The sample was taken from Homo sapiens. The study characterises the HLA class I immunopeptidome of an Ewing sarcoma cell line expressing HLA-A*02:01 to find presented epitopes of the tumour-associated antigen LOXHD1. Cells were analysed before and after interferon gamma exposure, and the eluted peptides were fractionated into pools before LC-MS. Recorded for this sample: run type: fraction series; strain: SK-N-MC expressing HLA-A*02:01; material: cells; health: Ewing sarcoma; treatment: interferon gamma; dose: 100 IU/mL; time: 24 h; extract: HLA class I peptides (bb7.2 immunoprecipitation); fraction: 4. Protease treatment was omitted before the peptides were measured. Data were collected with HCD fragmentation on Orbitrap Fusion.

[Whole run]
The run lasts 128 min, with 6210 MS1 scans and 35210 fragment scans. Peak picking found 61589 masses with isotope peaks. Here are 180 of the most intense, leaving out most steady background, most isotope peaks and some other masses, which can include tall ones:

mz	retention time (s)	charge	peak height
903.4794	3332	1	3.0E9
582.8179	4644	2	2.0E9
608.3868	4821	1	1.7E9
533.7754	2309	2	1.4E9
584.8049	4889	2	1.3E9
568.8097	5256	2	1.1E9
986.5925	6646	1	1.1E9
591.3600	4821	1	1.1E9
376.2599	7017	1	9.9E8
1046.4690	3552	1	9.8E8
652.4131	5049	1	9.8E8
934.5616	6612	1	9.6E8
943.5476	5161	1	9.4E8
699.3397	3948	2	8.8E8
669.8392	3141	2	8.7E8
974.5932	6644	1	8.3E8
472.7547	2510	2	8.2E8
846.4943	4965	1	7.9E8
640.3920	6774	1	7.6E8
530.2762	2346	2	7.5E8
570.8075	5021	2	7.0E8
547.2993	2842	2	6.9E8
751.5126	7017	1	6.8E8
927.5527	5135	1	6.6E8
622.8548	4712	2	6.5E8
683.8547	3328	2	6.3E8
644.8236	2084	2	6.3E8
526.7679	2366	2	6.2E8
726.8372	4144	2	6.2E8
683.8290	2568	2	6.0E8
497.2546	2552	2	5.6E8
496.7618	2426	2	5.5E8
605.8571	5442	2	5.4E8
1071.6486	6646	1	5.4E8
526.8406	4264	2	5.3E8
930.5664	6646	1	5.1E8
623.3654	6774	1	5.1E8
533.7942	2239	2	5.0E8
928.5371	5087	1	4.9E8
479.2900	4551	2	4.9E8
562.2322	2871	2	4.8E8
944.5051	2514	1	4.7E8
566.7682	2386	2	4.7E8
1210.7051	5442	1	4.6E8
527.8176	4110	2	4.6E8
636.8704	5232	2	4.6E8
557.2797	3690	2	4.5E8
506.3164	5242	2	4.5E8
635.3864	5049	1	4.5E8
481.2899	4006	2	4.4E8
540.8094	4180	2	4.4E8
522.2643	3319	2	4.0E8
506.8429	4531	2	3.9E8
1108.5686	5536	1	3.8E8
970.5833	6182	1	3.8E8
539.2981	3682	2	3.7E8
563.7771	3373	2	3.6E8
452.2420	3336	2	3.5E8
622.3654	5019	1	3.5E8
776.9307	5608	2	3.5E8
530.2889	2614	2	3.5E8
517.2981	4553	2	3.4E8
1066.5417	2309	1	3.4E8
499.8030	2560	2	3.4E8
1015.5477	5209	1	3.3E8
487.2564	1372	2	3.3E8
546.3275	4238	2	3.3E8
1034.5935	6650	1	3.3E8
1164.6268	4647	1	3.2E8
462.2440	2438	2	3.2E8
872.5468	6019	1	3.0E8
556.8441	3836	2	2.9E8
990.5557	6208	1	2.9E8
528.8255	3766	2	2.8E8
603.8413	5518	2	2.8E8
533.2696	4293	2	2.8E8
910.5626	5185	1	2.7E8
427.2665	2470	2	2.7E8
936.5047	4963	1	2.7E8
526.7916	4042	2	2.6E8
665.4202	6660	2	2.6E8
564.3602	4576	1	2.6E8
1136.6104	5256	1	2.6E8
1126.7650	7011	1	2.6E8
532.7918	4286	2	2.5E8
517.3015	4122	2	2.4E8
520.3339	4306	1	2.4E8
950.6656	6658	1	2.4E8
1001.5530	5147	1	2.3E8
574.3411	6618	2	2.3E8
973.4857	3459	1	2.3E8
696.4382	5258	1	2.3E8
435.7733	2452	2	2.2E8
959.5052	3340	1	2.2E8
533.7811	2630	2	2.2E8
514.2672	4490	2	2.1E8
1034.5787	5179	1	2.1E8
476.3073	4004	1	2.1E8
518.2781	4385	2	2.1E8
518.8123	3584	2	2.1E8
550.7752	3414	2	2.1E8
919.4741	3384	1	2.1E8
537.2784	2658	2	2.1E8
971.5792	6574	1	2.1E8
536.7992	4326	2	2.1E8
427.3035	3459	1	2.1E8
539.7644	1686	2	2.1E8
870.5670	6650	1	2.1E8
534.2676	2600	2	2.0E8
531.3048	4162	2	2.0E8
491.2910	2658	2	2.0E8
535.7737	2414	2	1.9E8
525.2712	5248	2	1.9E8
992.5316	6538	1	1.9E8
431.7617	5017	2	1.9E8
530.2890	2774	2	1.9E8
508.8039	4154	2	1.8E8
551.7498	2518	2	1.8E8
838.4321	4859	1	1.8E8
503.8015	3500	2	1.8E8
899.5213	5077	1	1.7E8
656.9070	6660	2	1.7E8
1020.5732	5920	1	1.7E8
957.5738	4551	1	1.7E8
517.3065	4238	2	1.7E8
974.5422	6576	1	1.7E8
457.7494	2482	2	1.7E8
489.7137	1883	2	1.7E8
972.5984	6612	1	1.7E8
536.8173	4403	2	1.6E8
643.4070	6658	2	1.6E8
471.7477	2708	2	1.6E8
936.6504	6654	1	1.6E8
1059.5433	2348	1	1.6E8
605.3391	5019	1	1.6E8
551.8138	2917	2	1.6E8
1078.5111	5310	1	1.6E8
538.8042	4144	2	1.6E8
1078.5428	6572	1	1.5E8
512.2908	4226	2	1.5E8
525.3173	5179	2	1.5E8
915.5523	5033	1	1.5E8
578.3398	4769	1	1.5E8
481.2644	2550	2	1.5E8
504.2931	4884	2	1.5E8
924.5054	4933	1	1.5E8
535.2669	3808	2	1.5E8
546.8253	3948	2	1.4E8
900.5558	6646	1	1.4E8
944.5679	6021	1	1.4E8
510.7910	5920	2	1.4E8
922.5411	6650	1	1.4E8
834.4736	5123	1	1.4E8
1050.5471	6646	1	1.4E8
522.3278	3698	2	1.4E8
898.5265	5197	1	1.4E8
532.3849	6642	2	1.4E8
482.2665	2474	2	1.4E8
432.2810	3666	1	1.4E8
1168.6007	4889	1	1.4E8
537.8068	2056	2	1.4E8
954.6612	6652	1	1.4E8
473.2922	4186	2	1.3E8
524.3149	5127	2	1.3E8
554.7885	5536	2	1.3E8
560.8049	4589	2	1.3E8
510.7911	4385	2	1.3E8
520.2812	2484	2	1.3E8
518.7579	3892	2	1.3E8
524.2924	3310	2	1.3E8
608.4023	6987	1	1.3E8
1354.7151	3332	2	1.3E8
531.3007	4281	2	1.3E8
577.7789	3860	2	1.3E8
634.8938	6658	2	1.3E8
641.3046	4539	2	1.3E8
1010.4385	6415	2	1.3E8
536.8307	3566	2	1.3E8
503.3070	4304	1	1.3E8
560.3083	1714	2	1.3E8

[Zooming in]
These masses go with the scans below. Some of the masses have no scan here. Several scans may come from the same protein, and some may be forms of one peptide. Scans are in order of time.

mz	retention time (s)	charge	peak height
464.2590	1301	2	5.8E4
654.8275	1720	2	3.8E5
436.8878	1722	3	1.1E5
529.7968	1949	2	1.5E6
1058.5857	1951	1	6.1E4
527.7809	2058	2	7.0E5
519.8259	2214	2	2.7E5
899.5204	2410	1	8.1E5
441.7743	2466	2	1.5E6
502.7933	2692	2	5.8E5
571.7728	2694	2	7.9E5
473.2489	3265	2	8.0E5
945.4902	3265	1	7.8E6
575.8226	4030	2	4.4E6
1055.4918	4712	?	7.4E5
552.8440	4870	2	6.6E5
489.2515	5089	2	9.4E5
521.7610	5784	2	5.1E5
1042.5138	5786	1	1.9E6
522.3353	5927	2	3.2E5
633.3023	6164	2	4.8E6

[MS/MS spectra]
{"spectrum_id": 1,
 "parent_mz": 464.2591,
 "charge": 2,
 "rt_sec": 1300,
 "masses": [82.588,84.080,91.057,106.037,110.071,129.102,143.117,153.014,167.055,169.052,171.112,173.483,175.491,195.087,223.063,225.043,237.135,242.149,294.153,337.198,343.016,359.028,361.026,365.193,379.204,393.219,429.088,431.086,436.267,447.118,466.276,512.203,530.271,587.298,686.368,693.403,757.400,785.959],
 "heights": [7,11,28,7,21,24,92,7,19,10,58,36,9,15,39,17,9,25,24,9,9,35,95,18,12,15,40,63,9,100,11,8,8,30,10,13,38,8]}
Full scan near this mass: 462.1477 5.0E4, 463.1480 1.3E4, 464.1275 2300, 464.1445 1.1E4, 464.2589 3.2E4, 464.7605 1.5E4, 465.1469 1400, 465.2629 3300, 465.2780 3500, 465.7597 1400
Peak assignments:
- 84.080: imm. K-NH3
- 110.071: imm. H
- 143.117: a2
- 171.112: b2
- 242.149: b3
- 294.153: y2
- 365.193: int. AVGH
- 379.204: y7++
- 393.219: y3
- 466.276: y4-CH4SO
- 530.271: y4
- 587.298: y5
- 686.368: y6
- 693.403: y7-CH4SO
- 757.400: y7
Assignment: AVAVGHVKM(ox)
Assignment confidence: 99%
Protein: Large ribosomal subunit protein uL1 (RPL10A, P62906)

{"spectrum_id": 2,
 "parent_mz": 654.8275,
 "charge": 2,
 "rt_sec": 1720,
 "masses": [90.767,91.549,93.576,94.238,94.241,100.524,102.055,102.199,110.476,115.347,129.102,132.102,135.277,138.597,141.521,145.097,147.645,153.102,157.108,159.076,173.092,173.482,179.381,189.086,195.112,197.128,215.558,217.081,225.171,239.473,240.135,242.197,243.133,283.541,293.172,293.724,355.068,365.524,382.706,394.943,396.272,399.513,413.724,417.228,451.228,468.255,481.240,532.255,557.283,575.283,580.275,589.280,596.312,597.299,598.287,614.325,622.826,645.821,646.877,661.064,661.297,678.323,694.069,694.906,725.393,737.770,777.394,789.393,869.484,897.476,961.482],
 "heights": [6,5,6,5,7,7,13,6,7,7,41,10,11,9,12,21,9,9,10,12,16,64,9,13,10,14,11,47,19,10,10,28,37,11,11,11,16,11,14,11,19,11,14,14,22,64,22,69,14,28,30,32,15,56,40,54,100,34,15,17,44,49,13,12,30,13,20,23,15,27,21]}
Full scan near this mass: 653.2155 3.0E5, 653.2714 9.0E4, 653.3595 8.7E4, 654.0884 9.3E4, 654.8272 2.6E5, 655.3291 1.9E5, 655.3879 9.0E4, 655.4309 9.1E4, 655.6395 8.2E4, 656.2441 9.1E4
Peak assignments:
- 102.055: imm. E
- 132.102: y1
- 242.197: a2
- 243.133: y2-H2O
- 417.228: b3
- 468.255: b4-CH4SO
- 481.240: b8++
- 532.255: b4
- 580.275: b10-H2O++
- 589.280: b10++
- 597.299: b5-CH4SO
- 622.826: prec-CH4SO++
- 645.821: prec-H2O++
- 661.297: b5
- 725.393: b6-CH4SO
- 777.394: y7
- 789.393: b6
- 897.476: b8-CH4SO
- 961.482: b8
Assignment: RIM(ox)DEKTASEL
Assignment confidence: 99%
Protein: Transcription initiation factor TFIID subunit 5 (TAF5, Q15542)

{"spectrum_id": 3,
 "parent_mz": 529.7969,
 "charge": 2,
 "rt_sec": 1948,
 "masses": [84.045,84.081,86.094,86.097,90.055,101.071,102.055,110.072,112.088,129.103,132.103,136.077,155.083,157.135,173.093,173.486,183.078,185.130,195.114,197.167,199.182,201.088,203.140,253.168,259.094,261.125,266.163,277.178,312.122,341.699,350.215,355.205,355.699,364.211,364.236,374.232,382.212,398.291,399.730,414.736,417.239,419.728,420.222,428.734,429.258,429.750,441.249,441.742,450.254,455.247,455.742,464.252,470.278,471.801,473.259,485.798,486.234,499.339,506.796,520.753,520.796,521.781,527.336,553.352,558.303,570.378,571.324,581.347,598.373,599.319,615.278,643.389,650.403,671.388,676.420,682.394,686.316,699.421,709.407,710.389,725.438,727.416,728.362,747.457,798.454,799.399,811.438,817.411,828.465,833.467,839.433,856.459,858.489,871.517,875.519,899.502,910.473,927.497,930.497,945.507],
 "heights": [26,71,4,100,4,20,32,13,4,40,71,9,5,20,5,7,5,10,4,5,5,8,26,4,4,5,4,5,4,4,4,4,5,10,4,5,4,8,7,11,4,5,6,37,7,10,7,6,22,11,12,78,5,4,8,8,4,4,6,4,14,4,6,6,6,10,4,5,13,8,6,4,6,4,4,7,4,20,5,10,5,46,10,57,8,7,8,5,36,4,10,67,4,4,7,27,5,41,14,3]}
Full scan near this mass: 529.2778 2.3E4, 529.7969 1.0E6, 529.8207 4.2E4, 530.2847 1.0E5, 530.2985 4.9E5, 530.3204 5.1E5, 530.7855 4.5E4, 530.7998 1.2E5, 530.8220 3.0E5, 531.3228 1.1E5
Peak assignments:
- 84.045: imm. E-H2O
- 84.081: imm. K-NH3
- 86.097: imm. L/I
- 102.055: imm. E
- 112.088: imm. R-NH3
- 132.103: y1
- 173.093: int. EA-CO
- 183.078: int. EA-H2O
- 185.130: y2-H2O
- 201.088: int. EA
- 203.140: y2
- 259.094: int. EE
- 355.205: b6-H2O++
- 355.699: b6-NH3++
- 364.211: b6++
- 398.291: b3
- 419.728: b7-H2O++
- 420.222: b7-NH3++
- 428.734: b7++
- 455.247: b8-H2O++
- 455.742: b8-NH3++
- 464.252: b8++
- 470.278: int. LREA
- 486.234: int. REAE
- 499.339: a4
- 520.796: prec-H2O++
- 527.336: b4
- 570.378: a5
- 581.347: b5-NH3
- 598.373: b5
- 699.421: a6
- 709.407: b6-H2O
- 710.389: b6-NH3
- 727.416: b6
- 799.399: y7-H2O
- 817.411: y7
- 828.465: a7
- 839.433: b7-NH3
- 856.459: b7
- 899.502: a8
- 910.473: b8-NH3
- 927.497: b8
- 930.497: y8
Assignment: KLREAEEAL
Assignment confidence: 98%
Protein: Transcription initiation factor TFIID subunit 5 (TAF5, Q15542)

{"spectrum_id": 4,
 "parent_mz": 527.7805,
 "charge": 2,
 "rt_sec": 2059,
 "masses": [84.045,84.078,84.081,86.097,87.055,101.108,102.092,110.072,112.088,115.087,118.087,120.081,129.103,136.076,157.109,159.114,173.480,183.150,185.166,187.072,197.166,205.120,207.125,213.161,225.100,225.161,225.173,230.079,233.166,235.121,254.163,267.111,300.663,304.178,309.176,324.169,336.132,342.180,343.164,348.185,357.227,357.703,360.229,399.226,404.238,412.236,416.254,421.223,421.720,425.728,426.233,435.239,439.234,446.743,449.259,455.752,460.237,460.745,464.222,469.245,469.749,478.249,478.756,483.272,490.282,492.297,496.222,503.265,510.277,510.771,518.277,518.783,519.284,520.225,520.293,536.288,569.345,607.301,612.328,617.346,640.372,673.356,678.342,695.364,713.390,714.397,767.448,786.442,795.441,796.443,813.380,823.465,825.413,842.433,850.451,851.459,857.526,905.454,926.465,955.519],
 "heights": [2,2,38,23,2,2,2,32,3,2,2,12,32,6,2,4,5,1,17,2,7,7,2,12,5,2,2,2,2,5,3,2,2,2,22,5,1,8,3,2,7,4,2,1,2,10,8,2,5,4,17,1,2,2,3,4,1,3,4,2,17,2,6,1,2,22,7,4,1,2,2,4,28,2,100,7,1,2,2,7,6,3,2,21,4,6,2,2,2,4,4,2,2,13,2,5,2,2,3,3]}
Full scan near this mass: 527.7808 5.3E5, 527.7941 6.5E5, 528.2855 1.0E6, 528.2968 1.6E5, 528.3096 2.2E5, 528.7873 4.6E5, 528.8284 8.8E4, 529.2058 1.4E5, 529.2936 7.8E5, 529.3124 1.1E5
Peak assignments:
- 84.045: imm. E-H2O
- 84.081: imm. K-NH3
- 86.097: imm. L/I
- 87.055: imm. N
- 101.108: a1
- 110.072: imm. H
- 118.087: y1
- 205.120: y2
- 225.161: b2-NH3
- 324.169: y3-H2O
- 342.180: y3
- 425.728: b7++
- 460.237: b8-H2O++
- 469.245: b8++
- 518.783: prec-H2O++
- 713.390: b6
- 813.380: y7
- 850.451: b7
- 926.465: y8
Assignment: KINDLEHSV
Assignment confidence: 98%
Protein: Jouberin (AHI1, Q8N157)
Apparently also in the isolation window: RLSYPPHSV, 2+, precursor 528.29. Ions: b3 357.227, y4 439.234, b4 520.293, y5 536.288, b5 617.346, b6 714.397, b7 851.459

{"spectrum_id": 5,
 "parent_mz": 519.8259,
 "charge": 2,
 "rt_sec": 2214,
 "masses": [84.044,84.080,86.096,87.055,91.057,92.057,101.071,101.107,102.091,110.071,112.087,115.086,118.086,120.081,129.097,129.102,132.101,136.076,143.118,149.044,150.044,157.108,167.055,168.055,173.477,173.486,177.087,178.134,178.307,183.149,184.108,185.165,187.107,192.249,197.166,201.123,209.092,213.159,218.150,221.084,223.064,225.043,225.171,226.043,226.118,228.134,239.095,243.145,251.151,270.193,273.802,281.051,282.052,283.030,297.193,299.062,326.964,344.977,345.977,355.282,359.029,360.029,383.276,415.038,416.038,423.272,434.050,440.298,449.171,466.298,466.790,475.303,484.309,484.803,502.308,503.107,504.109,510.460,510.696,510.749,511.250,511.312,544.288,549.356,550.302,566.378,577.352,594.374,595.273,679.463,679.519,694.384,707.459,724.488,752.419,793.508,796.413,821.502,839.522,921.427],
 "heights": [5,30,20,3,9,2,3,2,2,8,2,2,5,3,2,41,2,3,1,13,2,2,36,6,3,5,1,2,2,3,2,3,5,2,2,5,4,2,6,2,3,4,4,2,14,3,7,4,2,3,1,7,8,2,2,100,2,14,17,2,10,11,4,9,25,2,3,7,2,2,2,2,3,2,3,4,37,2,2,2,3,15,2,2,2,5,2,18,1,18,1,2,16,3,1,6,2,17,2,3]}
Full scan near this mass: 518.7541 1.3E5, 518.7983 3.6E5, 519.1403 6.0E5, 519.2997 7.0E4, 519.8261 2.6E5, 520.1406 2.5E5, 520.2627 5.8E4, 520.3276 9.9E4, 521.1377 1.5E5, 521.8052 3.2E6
Peak assignments:
- 84.080: imm. K-NH3
- 86.096: imm. L/I
- 87.055: imm. N
- 101.107: imm. K
- 112.087: imm. R-NH3
- 201.123: y2-NH3
- 218.150: y2
- 270.193: b2
- 355.282: a3
- 383.276: b3
- 423.272: b4-NH3
- 440.298: b4
- 466.298: b9-H2O++
- 466.790: b9-NH3++
- 475.303: b9++
- 502.308: y5
- 511.312: prec-NH3++
- 566.378: a6
- 577.352: b6-NH3
- 594.374: b6
- 679.463: a7
- 707.459: b7
- 752.419: y8-NH3
- 793.508: a8
- 821.502: b8
Assignment: RILGPGLNKA
Assignment confidence: 99%
Protein: Large ribosomal subunit protein uL1 (RPL10A, P62906)

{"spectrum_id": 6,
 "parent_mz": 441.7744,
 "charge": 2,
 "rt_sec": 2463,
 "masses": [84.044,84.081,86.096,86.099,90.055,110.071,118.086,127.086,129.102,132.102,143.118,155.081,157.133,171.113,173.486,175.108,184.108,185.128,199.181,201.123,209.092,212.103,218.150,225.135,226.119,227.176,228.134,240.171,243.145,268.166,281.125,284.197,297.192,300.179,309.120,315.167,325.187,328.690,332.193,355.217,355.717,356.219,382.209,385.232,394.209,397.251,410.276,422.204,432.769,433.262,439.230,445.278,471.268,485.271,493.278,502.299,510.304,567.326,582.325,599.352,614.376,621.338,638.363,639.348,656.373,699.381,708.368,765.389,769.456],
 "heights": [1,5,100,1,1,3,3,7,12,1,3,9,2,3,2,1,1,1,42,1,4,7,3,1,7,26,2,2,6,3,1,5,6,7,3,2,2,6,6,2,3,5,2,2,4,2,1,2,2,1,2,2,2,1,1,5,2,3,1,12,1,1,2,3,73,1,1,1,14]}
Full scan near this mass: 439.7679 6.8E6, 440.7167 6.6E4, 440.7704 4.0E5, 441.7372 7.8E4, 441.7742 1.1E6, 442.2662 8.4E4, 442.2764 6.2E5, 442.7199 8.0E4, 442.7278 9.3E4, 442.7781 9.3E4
Relative to scan 5, this peptide measures about 156.10 Da lighter. Recurring here: scan 5's y2 and y5. Shifted by that mass, divided by the ion's charge: that scan's b3 to 227.176 (b2 here), b4 to 284.197 (b3 here), b9++ to 397.251 (b8++ here).
Peak assignments:
- 84.081: imm. K-NH3
- 86.096: imm. L/I
- 90.055: y1
- 127.086: int. GP-CO
- 143.118: int. LG-CO
- 155.081: int. GP
- 171.113: int. LG
- 199.181: a2
- 201.123: y2-NH3
- 212.103: int. GPG
- 218.150: y2
- 227.176: b2
- 228.134: int. LN
- 243.145: int. NK
- 268.166: int. LGP
- 284.197: b3
- 300.179: y6++
- 315.167: y3-NH3
- 325.187: int. LGPG
- 328.690: y7++
- 332.193: y3
- 382.209: int. PGLN
- 385.232: y8++
- 397.251: b8++
- 432.769: prec-H2O++
- 433.262: prec-NH3++
- 445.278: y4
- 485.271: y5-NH3
- 502.299: y5
- 510.304: int. PGLNK
- 582.325: y6-NH3
- 599.352: y6
- 639.348: y7-NH3
- 656.373: y7
- 769.456: y8
Assignment: ILGPGLNKA
Assignment confidence: 99%
Protein: Large ribosomal subunit protein uL1 (RPL10A, P62906)

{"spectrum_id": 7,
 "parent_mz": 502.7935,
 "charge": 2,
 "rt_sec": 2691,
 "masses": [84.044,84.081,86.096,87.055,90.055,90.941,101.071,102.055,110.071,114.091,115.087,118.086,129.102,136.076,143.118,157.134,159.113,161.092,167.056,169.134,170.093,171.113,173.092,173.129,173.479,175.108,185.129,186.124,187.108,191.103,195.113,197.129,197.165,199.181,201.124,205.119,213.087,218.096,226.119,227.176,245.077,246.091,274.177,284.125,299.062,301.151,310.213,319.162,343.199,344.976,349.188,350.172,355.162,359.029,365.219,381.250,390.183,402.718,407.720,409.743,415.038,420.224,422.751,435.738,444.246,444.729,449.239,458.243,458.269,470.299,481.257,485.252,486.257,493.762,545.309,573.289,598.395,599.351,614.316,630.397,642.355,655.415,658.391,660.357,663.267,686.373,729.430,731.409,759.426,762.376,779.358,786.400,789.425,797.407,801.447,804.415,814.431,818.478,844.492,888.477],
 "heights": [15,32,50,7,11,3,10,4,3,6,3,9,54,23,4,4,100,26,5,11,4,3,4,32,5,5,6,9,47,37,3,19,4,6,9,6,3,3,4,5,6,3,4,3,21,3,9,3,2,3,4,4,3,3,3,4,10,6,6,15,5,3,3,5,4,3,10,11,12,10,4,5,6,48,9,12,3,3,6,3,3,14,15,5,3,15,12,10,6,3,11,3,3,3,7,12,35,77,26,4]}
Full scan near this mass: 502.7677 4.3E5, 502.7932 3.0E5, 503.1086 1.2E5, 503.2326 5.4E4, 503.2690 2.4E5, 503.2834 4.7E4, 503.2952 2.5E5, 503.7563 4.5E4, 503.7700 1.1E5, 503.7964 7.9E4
Peak assignments:
- 84.081: imm. K-NH3
- 86.096: imm. L/I
- 90.055: y1
- 136.076: imm. Y
- 159.113: a2
- 161.092: y2
- 187.108: b2
- 274.177: y3
- 310.213: int. PVI
- 349.188: int. YGK
- 350.172: b3
- 381.250: int. PVIA
- 409.743: y8++
- 422.751: b8++
- 458.269: b9++
- 470.299: y5
- 598.395: y6
- 655.415: y7
- 731.409: b7
- 801.447: y8-NH3
- 818.478: y8
- 844.492: b8
Assignment: SVYGKPVIAA
Assignment confidence: 99%
Protein: Apoptosis-stimulating of p53 protein 2 (TP53BP2, Q13625)
Apparently also in the isolation window: SLKDELQTA, 2+, precursor 502.77. Ions: y2 191.103, b2 201.124, y3 319.162, b4 444.246, b5 573.289, b6 686.373, y7 804.415, b7 814.431

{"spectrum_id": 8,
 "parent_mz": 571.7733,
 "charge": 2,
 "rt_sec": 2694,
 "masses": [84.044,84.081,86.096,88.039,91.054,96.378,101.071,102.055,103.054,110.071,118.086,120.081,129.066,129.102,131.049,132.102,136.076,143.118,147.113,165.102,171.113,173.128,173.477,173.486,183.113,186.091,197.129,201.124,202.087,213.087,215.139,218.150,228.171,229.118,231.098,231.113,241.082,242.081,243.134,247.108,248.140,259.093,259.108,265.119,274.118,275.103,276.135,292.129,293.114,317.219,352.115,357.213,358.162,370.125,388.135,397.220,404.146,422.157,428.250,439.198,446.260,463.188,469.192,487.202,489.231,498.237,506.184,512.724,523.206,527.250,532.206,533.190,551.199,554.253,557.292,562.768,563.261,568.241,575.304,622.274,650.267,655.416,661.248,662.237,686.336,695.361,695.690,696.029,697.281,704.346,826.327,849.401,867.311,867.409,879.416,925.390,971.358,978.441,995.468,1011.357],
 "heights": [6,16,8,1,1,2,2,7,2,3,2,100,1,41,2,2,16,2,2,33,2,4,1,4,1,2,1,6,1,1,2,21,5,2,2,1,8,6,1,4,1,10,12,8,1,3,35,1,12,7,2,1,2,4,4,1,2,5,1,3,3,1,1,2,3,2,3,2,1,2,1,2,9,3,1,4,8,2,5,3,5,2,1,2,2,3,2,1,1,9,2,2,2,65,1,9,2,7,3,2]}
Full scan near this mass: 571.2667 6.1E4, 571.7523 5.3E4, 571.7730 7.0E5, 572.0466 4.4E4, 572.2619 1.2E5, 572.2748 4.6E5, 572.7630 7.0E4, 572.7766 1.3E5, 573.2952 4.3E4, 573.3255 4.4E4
Peak assignments:
- 84.044: imm. E-H2O
- 84.081: imm. K-NH3
- 101.071: imm. Q
- 102.055: imm. E
- 120.081: imm. F
- 136.076: imm. Y
- 201.124: y2-NH3
- 218.150: y2
- 228.171: int. VK
- 229.118: int. EV
- 231.098: int. EE-CO
- 241.082: int. EE-H2O
- 248.140: a2
- 259.093: int. EE
- 259.108: b2-NH3
- 265.119: int. YE-CO
- 275.103: int. YE-H2O
- 276.135: b2
- 292.129: int. QY
- 293.114: int. YE
- 317.219: y3
- 357.213: int. EVK
- 358.162: int. EEV
- 370.125: int. EEE-H2O
- 388.135: int. EEE
- 404.146: int. YEE-H2O
- 422.157: int. YEE
- 428.250: y4-H2O
- 439.198: b3
- 446.260: y4
- 487.202: int. EEEV
- 489.231: y8-H2O++
- 498.237: y8++
- 527.250: b8++
- 551.199: int. YEEE
- 557.292: y5-H2O
- 562.768: prec-H2O++
- 563.261: prec-NH3++
- 568.241: b4
- 575.304: y5
- 686.336: y6-H2O
- 697.281: b5
- 704.346: y6
- 826.327: b6
- 849.401: y7-H2O
- 867.409: y7
- 925.390: b7
- 978.441: y8-NH3
- 995.468: y8
Assignment: FQYEEEVKA
Assignment confidence: 99%
Protein: Crooked neck-like protein 1 (CRNKL1, Q9BZJ0)

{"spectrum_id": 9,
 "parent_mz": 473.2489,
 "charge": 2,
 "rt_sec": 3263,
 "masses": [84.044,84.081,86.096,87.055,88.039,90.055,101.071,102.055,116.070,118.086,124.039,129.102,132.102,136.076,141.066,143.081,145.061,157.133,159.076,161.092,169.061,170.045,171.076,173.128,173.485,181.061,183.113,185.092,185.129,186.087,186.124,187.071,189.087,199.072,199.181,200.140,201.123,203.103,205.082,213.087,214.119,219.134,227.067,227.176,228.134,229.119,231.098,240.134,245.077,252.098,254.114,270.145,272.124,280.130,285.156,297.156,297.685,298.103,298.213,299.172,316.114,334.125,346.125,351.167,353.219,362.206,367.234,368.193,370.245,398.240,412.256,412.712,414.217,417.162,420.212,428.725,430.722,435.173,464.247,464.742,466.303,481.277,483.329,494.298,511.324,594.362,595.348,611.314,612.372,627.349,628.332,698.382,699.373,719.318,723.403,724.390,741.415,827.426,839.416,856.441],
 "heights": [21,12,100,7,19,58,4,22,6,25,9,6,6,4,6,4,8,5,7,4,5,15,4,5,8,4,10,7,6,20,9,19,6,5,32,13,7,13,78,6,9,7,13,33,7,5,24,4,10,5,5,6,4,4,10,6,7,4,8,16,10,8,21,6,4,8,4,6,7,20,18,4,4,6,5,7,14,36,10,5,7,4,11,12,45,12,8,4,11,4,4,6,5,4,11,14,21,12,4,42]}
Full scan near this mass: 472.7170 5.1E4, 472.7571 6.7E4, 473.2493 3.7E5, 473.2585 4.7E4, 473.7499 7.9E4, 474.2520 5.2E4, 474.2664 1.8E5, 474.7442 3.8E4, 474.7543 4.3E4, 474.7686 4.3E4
Peak assignments:
- 84.044: imm. E-H2O
- 86.096: imm. L/I
- 87.055: imm. N
- 88.039: imm. D
- 90.055: y1
- 102.055: imm. E
- 157.133: int. LA-CO
- 173.128: int. VT-CO
- 183.113: int. VT-H2O
- 185.129: int. LA
- 186.087: int. AN
- 186.124: int. NV-CO
- 187.071: y2-H2O
- 199.181: a2
- 201.123: int. VT
- 203.103: int. TE-CO
- 205.082: y2
- 213.087: int. TE-H2O
- 214.119: int. NV
- 227.067: int. ED-H2O
- 227.176: b2
- 231.098: int. TE
- 245.077: int. ED
- 285.156: int. ANV
- 298.213: b3
- 299.172: int. LAN
- 316.114: y3-H2O
- 334.125: y3
- 346.125: int. TED
- 398.240: int. LANV
- 412.256: b4
- 417.162: y4-H2O
- 435.173: y4
- 464.247: prec-H2O++
- 483.329: a5
- 494.298: b5-NH3
- 511.324: b5
- 594.362: b6-H2O
- 595.348: b6-NH3
- 612.372: b6
- 719.318: y7
- 723.403: b7-H2O
- 724.390: b7-NH3
- 741.415: b7
- 839.416: b8-NH3
- 856.441: b8
Assignment: ILANVTEDA
Assignment confidence: 99%
Protein: E3 ubiquitin-protein ligase RNF213 (RNF213, Q63HN8)

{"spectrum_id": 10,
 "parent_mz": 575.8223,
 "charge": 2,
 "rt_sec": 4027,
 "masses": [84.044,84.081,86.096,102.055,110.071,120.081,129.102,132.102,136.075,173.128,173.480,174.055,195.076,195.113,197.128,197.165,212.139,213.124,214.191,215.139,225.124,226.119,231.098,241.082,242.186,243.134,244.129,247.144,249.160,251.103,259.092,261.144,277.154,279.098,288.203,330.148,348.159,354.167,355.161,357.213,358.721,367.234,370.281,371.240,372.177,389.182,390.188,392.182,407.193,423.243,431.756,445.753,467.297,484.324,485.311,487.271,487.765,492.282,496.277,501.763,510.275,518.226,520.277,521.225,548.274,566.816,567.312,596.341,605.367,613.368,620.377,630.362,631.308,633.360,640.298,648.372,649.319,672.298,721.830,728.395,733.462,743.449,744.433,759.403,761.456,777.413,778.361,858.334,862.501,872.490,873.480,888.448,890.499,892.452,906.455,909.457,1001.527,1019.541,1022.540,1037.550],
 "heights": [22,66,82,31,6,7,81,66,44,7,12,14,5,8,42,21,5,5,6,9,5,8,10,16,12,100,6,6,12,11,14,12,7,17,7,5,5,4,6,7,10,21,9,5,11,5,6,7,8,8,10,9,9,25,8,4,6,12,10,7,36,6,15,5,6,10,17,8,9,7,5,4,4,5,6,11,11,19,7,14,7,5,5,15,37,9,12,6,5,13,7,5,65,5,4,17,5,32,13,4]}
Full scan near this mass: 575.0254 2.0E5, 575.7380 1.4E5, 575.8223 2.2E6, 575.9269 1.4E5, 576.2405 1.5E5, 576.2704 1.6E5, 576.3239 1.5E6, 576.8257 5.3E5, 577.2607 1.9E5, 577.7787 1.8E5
Peak assignments:
- 84.044: imm. E-H2O
- 84.081: imm. K-NH3
- 86.096: imm. L/I
- 102.055: imm. E
- 132.102: y1
- 136.075: imm. Y
- 214.191: a2
- 231.098: int. EE-CO
- 241.082: int. EE-H2O
- 242.186: b2
- 243.134: y2-H2O
- 244.129: int. KD
- 249.160: int. YL-CO
- 251.103: int. DY-CO
- 259.092: int. EE
- 261.144: y2
- 277.154: int. YL
- 279.098: int. DY
- 357.213: int. IKD
- 370.281: b3
- 372.177: y3-H2O
- 390.188: y3
- 392.182: int. DYL
- 407.193: int. KDY
- 445.753: b7++
- 467.297: b4-H2O
- 485.311: b4
- 501.763: b8-NH3++
- 510.275: b8++
- 520.277: int. IKDY
- 521.225: int. DYLE
- 566.816: prec-H2O++
- 567.312: prec-NH3++
- 620.377: a5
- 630.362: b5-H2O
- 648.372: b5
- 733.462: a6
- 743.449: b6-H2O
- 744.433: b6-NH3
- 761.456: b6
- 862.501: a7
- 872.490: b7-H2O
- 873.480: b7-NH3
- 890.499: b7
- 909.457: y7
- 1001.527: b8-H2O
- 1019.541: b8
- 1022.540: y8
Assignment: KIKDYLEEL
Assignment confidence: 99%
Protein: E3 ubiquitin-protein ligase RNF213 (RNF213, Q63HN8)

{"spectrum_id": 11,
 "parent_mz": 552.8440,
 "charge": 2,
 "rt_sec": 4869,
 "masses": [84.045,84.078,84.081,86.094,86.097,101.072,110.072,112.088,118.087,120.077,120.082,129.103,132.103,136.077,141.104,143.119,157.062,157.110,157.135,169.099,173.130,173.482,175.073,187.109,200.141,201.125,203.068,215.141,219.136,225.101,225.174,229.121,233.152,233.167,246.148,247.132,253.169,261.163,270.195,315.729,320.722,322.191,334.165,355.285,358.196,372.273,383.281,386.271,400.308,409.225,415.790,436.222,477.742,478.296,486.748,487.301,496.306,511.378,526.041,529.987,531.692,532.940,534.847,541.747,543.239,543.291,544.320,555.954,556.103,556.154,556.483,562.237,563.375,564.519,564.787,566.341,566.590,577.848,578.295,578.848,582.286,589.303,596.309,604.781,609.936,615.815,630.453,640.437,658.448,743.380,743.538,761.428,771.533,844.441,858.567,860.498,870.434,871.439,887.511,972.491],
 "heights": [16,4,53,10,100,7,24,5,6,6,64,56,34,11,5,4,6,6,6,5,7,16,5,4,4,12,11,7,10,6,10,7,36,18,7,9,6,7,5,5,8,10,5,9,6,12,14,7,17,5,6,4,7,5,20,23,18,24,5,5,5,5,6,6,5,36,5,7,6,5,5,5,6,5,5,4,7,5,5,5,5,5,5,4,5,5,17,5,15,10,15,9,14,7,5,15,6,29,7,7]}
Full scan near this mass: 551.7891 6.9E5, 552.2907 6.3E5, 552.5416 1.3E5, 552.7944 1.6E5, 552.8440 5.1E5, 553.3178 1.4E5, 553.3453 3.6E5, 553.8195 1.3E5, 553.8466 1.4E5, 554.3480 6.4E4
Peak assignments:
- 84.081: imm. K-NH3
- 86.097: imm. L/I
- 112.088: imm. R-NH3
- 120.082: imm. F
- 132.103: y1
- 229.121: y2-H2O
- 247.132: y2
- 253.169: b2-NH3
- 270.195: b2
- 320.722: b5-H2O++
- 334.165: y3
- 355.285: a3
- 383.281: b3
- 386.271: b6++
- 478.296: b8-H2O++
- 487.301: b8++
- 511.378: b4
- 630.453: a5
- 640.437: b5-H2O
- 658.448: b5
- 743.538: a6
- 771.533: b6
- 858.567: b7
Assignment: RLIKFLSDL
Assignment confidence: 99%
Protein: E3 ubiquitin-protein ligase RNF213 (RNF213, Q63HN8)

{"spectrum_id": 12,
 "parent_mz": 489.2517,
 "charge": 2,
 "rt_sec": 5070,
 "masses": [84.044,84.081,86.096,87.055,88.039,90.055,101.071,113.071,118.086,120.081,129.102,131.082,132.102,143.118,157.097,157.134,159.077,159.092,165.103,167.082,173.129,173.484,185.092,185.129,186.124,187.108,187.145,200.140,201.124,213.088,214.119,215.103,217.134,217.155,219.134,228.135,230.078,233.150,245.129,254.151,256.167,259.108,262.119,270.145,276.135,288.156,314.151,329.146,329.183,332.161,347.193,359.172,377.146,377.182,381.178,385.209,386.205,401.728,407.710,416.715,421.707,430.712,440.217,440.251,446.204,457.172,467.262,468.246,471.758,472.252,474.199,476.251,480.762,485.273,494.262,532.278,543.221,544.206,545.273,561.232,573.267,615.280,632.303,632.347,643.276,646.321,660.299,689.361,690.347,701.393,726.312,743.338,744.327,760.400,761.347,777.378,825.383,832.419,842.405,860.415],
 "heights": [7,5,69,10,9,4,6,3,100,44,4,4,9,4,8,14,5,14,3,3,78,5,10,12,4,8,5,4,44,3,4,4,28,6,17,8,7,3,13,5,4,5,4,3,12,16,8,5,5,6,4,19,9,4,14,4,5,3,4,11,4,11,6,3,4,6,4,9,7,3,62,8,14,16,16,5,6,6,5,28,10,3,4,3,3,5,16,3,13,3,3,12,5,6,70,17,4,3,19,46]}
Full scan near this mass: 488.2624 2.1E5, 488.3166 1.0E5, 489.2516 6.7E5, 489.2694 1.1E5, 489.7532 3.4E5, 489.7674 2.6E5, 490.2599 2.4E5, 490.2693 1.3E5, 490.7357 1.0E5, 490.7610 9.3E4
Peak assignments:
- 86.096: imm. L/I
- 87.055: imm. N
- 88.039: imm. D
- 118.086: y1
- 120.081: imm. F
- 157.097: int. SP-CO
- 167.082: int. SP-H2O
- 173.129: a2
- 185.092: int. SP
- 187.108: int. DV-CO
- 201.124: b2
- 215.103: int. DV
- 217.134: int. PF-CO
- 217.155: y2
- 230.078: int. ND
- 245.129: int. PF
- 262.119: int. FN
- 270.145: b3-H2O
- 288.156: b3
- 314.151: int. SPF-H2O
- 329.146: int. NDV
- 332.161: int. SPF
- 359.172: int. PFN
- 377.146: int. FND
- 385.209: b4
- 446.204: int. SPFN
- 474.199: int. PFND
- 532.278: b5
- 573.267: int. PFNDV
- 646.321: b6
- 690.347: y6
- 743.338: b7-H2O
- 744.327: b7-NH3
- 761.347: b7
- 777.378: y7
- 832.419: a8
- 842.405: b8-H2O
- 860.415: b8
Assignment: SLSPFNDVV
Assignment confidence: 99%
Protein: E3 ubiquitin-protein ligase RNF213 (RNF213, Q63HN8)

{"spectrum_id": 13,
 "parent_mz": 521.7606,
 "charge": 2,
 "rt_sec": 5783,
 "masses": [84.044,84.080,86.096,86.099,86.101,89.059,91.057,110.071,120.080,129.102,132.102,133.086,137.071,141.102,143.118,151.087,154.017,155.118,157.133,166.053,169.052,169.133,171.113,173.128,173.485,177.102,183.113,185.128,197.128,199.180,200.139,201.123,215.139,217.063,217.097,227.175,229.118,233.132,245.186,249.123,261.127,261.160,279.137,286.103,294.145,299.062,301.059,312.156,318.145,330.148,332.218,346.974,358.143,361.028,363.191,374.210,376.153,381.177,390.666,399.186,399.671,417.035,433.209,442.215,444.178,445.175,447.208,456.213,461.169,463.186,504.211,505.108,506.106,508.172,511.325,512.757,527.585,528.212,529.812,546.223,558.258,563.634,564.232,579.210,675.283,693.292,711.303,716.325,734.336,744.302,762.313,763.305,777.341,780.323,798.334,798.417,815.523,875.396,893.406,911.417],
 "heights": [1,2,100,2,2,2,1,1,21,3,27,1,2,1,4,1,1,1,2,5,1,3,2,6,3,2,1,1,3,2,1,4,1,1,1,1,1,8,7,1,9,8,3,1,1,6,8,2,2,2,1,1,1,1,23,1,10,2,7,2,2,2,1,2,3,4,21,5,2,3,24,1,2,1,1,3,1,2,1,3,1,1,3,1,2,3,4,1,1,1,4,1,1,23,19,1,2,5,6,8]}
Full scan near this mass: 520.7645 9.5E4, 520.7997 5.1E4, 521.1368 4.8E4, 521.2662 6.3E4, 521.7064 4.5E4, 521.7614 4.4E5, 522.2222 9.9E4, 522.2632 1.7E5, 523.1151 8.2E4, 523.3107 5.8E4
Peak assignments:
- 86.096: imm. L/I
- 120.080: imm. F
- 132.102: y1
- 173.128: int. SI-CO
- 183.113: int. SI-H2O
- 197.128: b2-CH4SO
- 201.123: int. SI
- 227.175: y2-H2O
- 229.118: int. LD
- 233.132: a2
- 245.186: y2
- 249.123: int. TF
- 261.127: b2
- 312.156: b3-CH4SO
- 332.218: y3
- 358.143: b3-H2O
- 376.153: b3
- 399.186: b4-CH4SO
- 445.175: b4-H2O
- 463.186: b4
- 512.757: prec-H2O++
- 546.223: b5-H2O
- 564.232: b5
- 693.292: b6-H2O
- 711.303: b6
- 734.336: b7-CH4SO
- 780.323: b7-H2O
- 798.334: b7
- 893.406: b8-H2O
- 911.417: b8
Assignment: M(ox)LDSTFSIL
Assignment confidence: 99%
Protein: E3 ubiquitin-protein ligase RNF213 (RNF213, Q63HN8)

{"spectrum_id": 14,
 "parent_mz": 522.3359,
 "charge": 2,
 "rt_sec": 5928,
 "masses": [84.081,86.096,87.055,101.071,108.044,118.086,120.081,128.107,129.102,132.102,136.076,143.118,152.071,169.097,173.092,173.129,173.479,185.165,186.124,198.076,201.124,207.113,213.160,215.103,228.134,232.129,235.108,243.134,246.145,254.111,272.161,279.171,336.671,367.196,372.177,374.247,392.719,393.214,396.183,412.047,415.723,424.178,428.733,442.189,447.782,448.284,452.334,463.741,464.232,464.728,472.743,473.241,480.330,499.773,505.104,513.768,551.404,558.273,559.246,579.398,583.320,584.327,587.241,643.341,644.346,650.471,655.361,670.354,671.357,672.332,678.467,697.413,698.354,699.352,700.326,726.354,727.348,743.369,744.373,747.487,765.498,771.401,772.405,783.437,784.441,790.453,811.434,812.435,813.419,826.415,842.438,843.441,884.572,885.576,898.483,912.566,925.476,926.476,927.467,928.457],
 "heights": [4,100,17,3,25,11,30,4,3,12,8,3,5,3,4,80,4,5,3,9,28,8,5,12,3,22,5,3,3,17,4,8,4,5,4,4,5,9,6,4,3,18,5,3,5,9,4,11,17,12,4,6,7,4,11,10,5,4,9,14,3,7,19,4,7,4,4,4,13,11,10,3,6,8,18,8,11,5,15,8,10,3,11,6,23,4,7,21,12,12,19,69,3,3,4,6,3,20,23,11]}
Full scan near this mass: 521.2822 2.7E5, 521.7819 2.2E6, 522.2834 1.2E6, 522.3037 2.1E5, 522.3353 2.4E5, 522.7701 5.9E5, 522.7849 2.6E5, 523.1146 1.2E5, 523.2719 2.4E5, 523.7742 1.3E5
Peak assignments:
- 86.096: imm. L/I
- 120.081: imm. F
- 132.102: y1
- 279.171: y2
- 374.247: b7-H2O++
- 447.782: b8-H2O++
- 452.334: a4
- 480.330: b4
- 551.404: a5
- 579.398: b5
- 650.471: a6
- 678.467: b6
- 747.487: b7-H2O
- 765.498: b7
- 884.572: a8
- 885.576: a8 isotope
- 912.566: b8
Assignment: RLPLVVSFI
Assignment confidence: 99%
Protein: Ragulator complex protein LAMTOR3 (LAMTOR3, Q9UHA4)

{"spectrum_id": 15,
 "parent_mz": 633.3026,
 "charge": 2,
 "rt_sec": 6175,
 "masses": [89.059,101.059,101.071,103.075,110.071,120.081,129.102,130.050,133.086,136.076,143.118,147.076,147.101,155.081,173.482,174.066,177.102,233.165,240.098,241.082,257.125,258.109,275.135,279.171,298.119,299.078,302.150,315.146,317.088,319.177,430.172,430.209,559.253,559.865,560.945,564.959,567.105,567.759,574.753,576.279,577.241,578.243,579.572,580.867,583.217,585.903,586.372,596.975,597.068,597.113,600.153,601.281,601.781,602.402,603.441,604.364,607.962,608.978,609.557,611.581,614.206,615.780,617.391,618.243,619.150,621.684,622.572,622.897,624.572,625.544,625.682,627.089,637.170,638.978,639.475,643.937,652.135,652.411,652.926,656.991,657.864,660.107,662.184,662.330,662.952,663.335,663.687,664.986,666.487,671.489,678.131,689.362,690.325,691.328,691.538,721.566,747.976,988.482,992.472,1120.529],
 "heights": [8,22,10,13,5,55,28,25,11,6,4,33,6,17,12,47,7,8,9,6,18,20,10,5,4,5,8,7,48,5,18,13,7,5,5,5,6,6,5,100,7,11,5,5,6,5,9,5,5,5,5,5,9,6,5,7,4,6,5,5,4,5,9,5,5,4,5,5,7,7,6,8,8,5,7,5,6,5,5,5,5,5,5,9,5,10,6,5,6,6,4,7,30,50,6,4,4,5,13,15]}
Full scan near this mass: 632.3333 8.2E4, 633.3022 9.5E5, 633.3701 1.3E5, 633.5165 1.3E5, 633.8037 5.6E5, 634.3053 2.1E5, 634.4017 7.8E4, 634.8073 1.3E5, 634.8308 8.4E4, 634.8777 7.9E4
Peak assignments: none
Assignment: no reliable match

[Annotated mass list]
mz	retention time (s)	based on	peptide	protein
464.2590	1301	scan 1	AVAVGHVKM(ox)	RPL10A
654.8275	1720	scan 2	RIM(ox)DEKTASEL	TAF5
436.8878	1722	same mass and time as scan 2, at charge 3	RIM(ox)DEKTASEL	TAF5
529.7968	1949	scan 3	KLREAEEAL	TAF5
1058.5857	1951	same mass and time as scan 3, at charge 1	KLREAEEAL	TAF5
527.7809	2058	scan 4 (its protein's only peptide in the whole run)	KINDLEHSV	AHI1 (rests on one peptide)
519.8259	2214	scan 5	RILGPGLNKA	RPL10A
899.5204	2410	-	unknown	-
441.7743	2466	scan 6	ILGPGLNKA	RPL10A
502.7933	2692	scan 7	SVYGKPVIAA	TP53BP2
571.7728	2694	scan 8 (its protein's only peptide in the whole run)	FQYEEEVKA	CRNKL1 (rests on one peptide)
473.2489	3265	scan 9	ILANVTEDA	RNF213
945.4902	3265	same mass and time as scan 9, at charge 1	ILANVTEDA	RNF213
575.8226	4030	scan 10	KIKDYLEEL	RNF213
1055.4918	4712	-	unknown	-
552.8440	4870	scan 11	RLIKFLSDL	RNF213
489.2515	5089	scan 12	SLSPFNDVV	RNF213
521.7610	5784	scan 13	M(ox)LDSTFSIL	RNF213
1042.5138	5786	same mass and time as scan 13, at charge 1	M(ox)LDSTFSIL	RNF213
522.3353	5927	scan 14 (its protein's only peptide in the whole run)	RLPLVVSFI	LAMTOR3 (rests on one peptide)
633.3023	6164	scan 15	unknown	-

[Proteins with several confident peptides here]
- Scans 1, 5 and 6: 3 peptides of Large ribosomal subunit protein uL1 (RPL10A, P62906). These scans cover residues 122-131 and 166-174 of its 217 residues.
- Scans 2 and 3: 2 peptides of Transcription initiation factor TFIID subunit 5 (TAF5, Q15542). These scans cover residues 108-116 and 526-536 of its 800 residues.
- Scans 9, 10, 11, 12 and 13: 5 peptides of E3 ubiquitin-protein ligase RNF213 (RNF213, Q63HN8). These scans cover residues 533-541, 1070-1078, 2428-2436, 3714-3722 and 4116-4124 of its 5207 residues.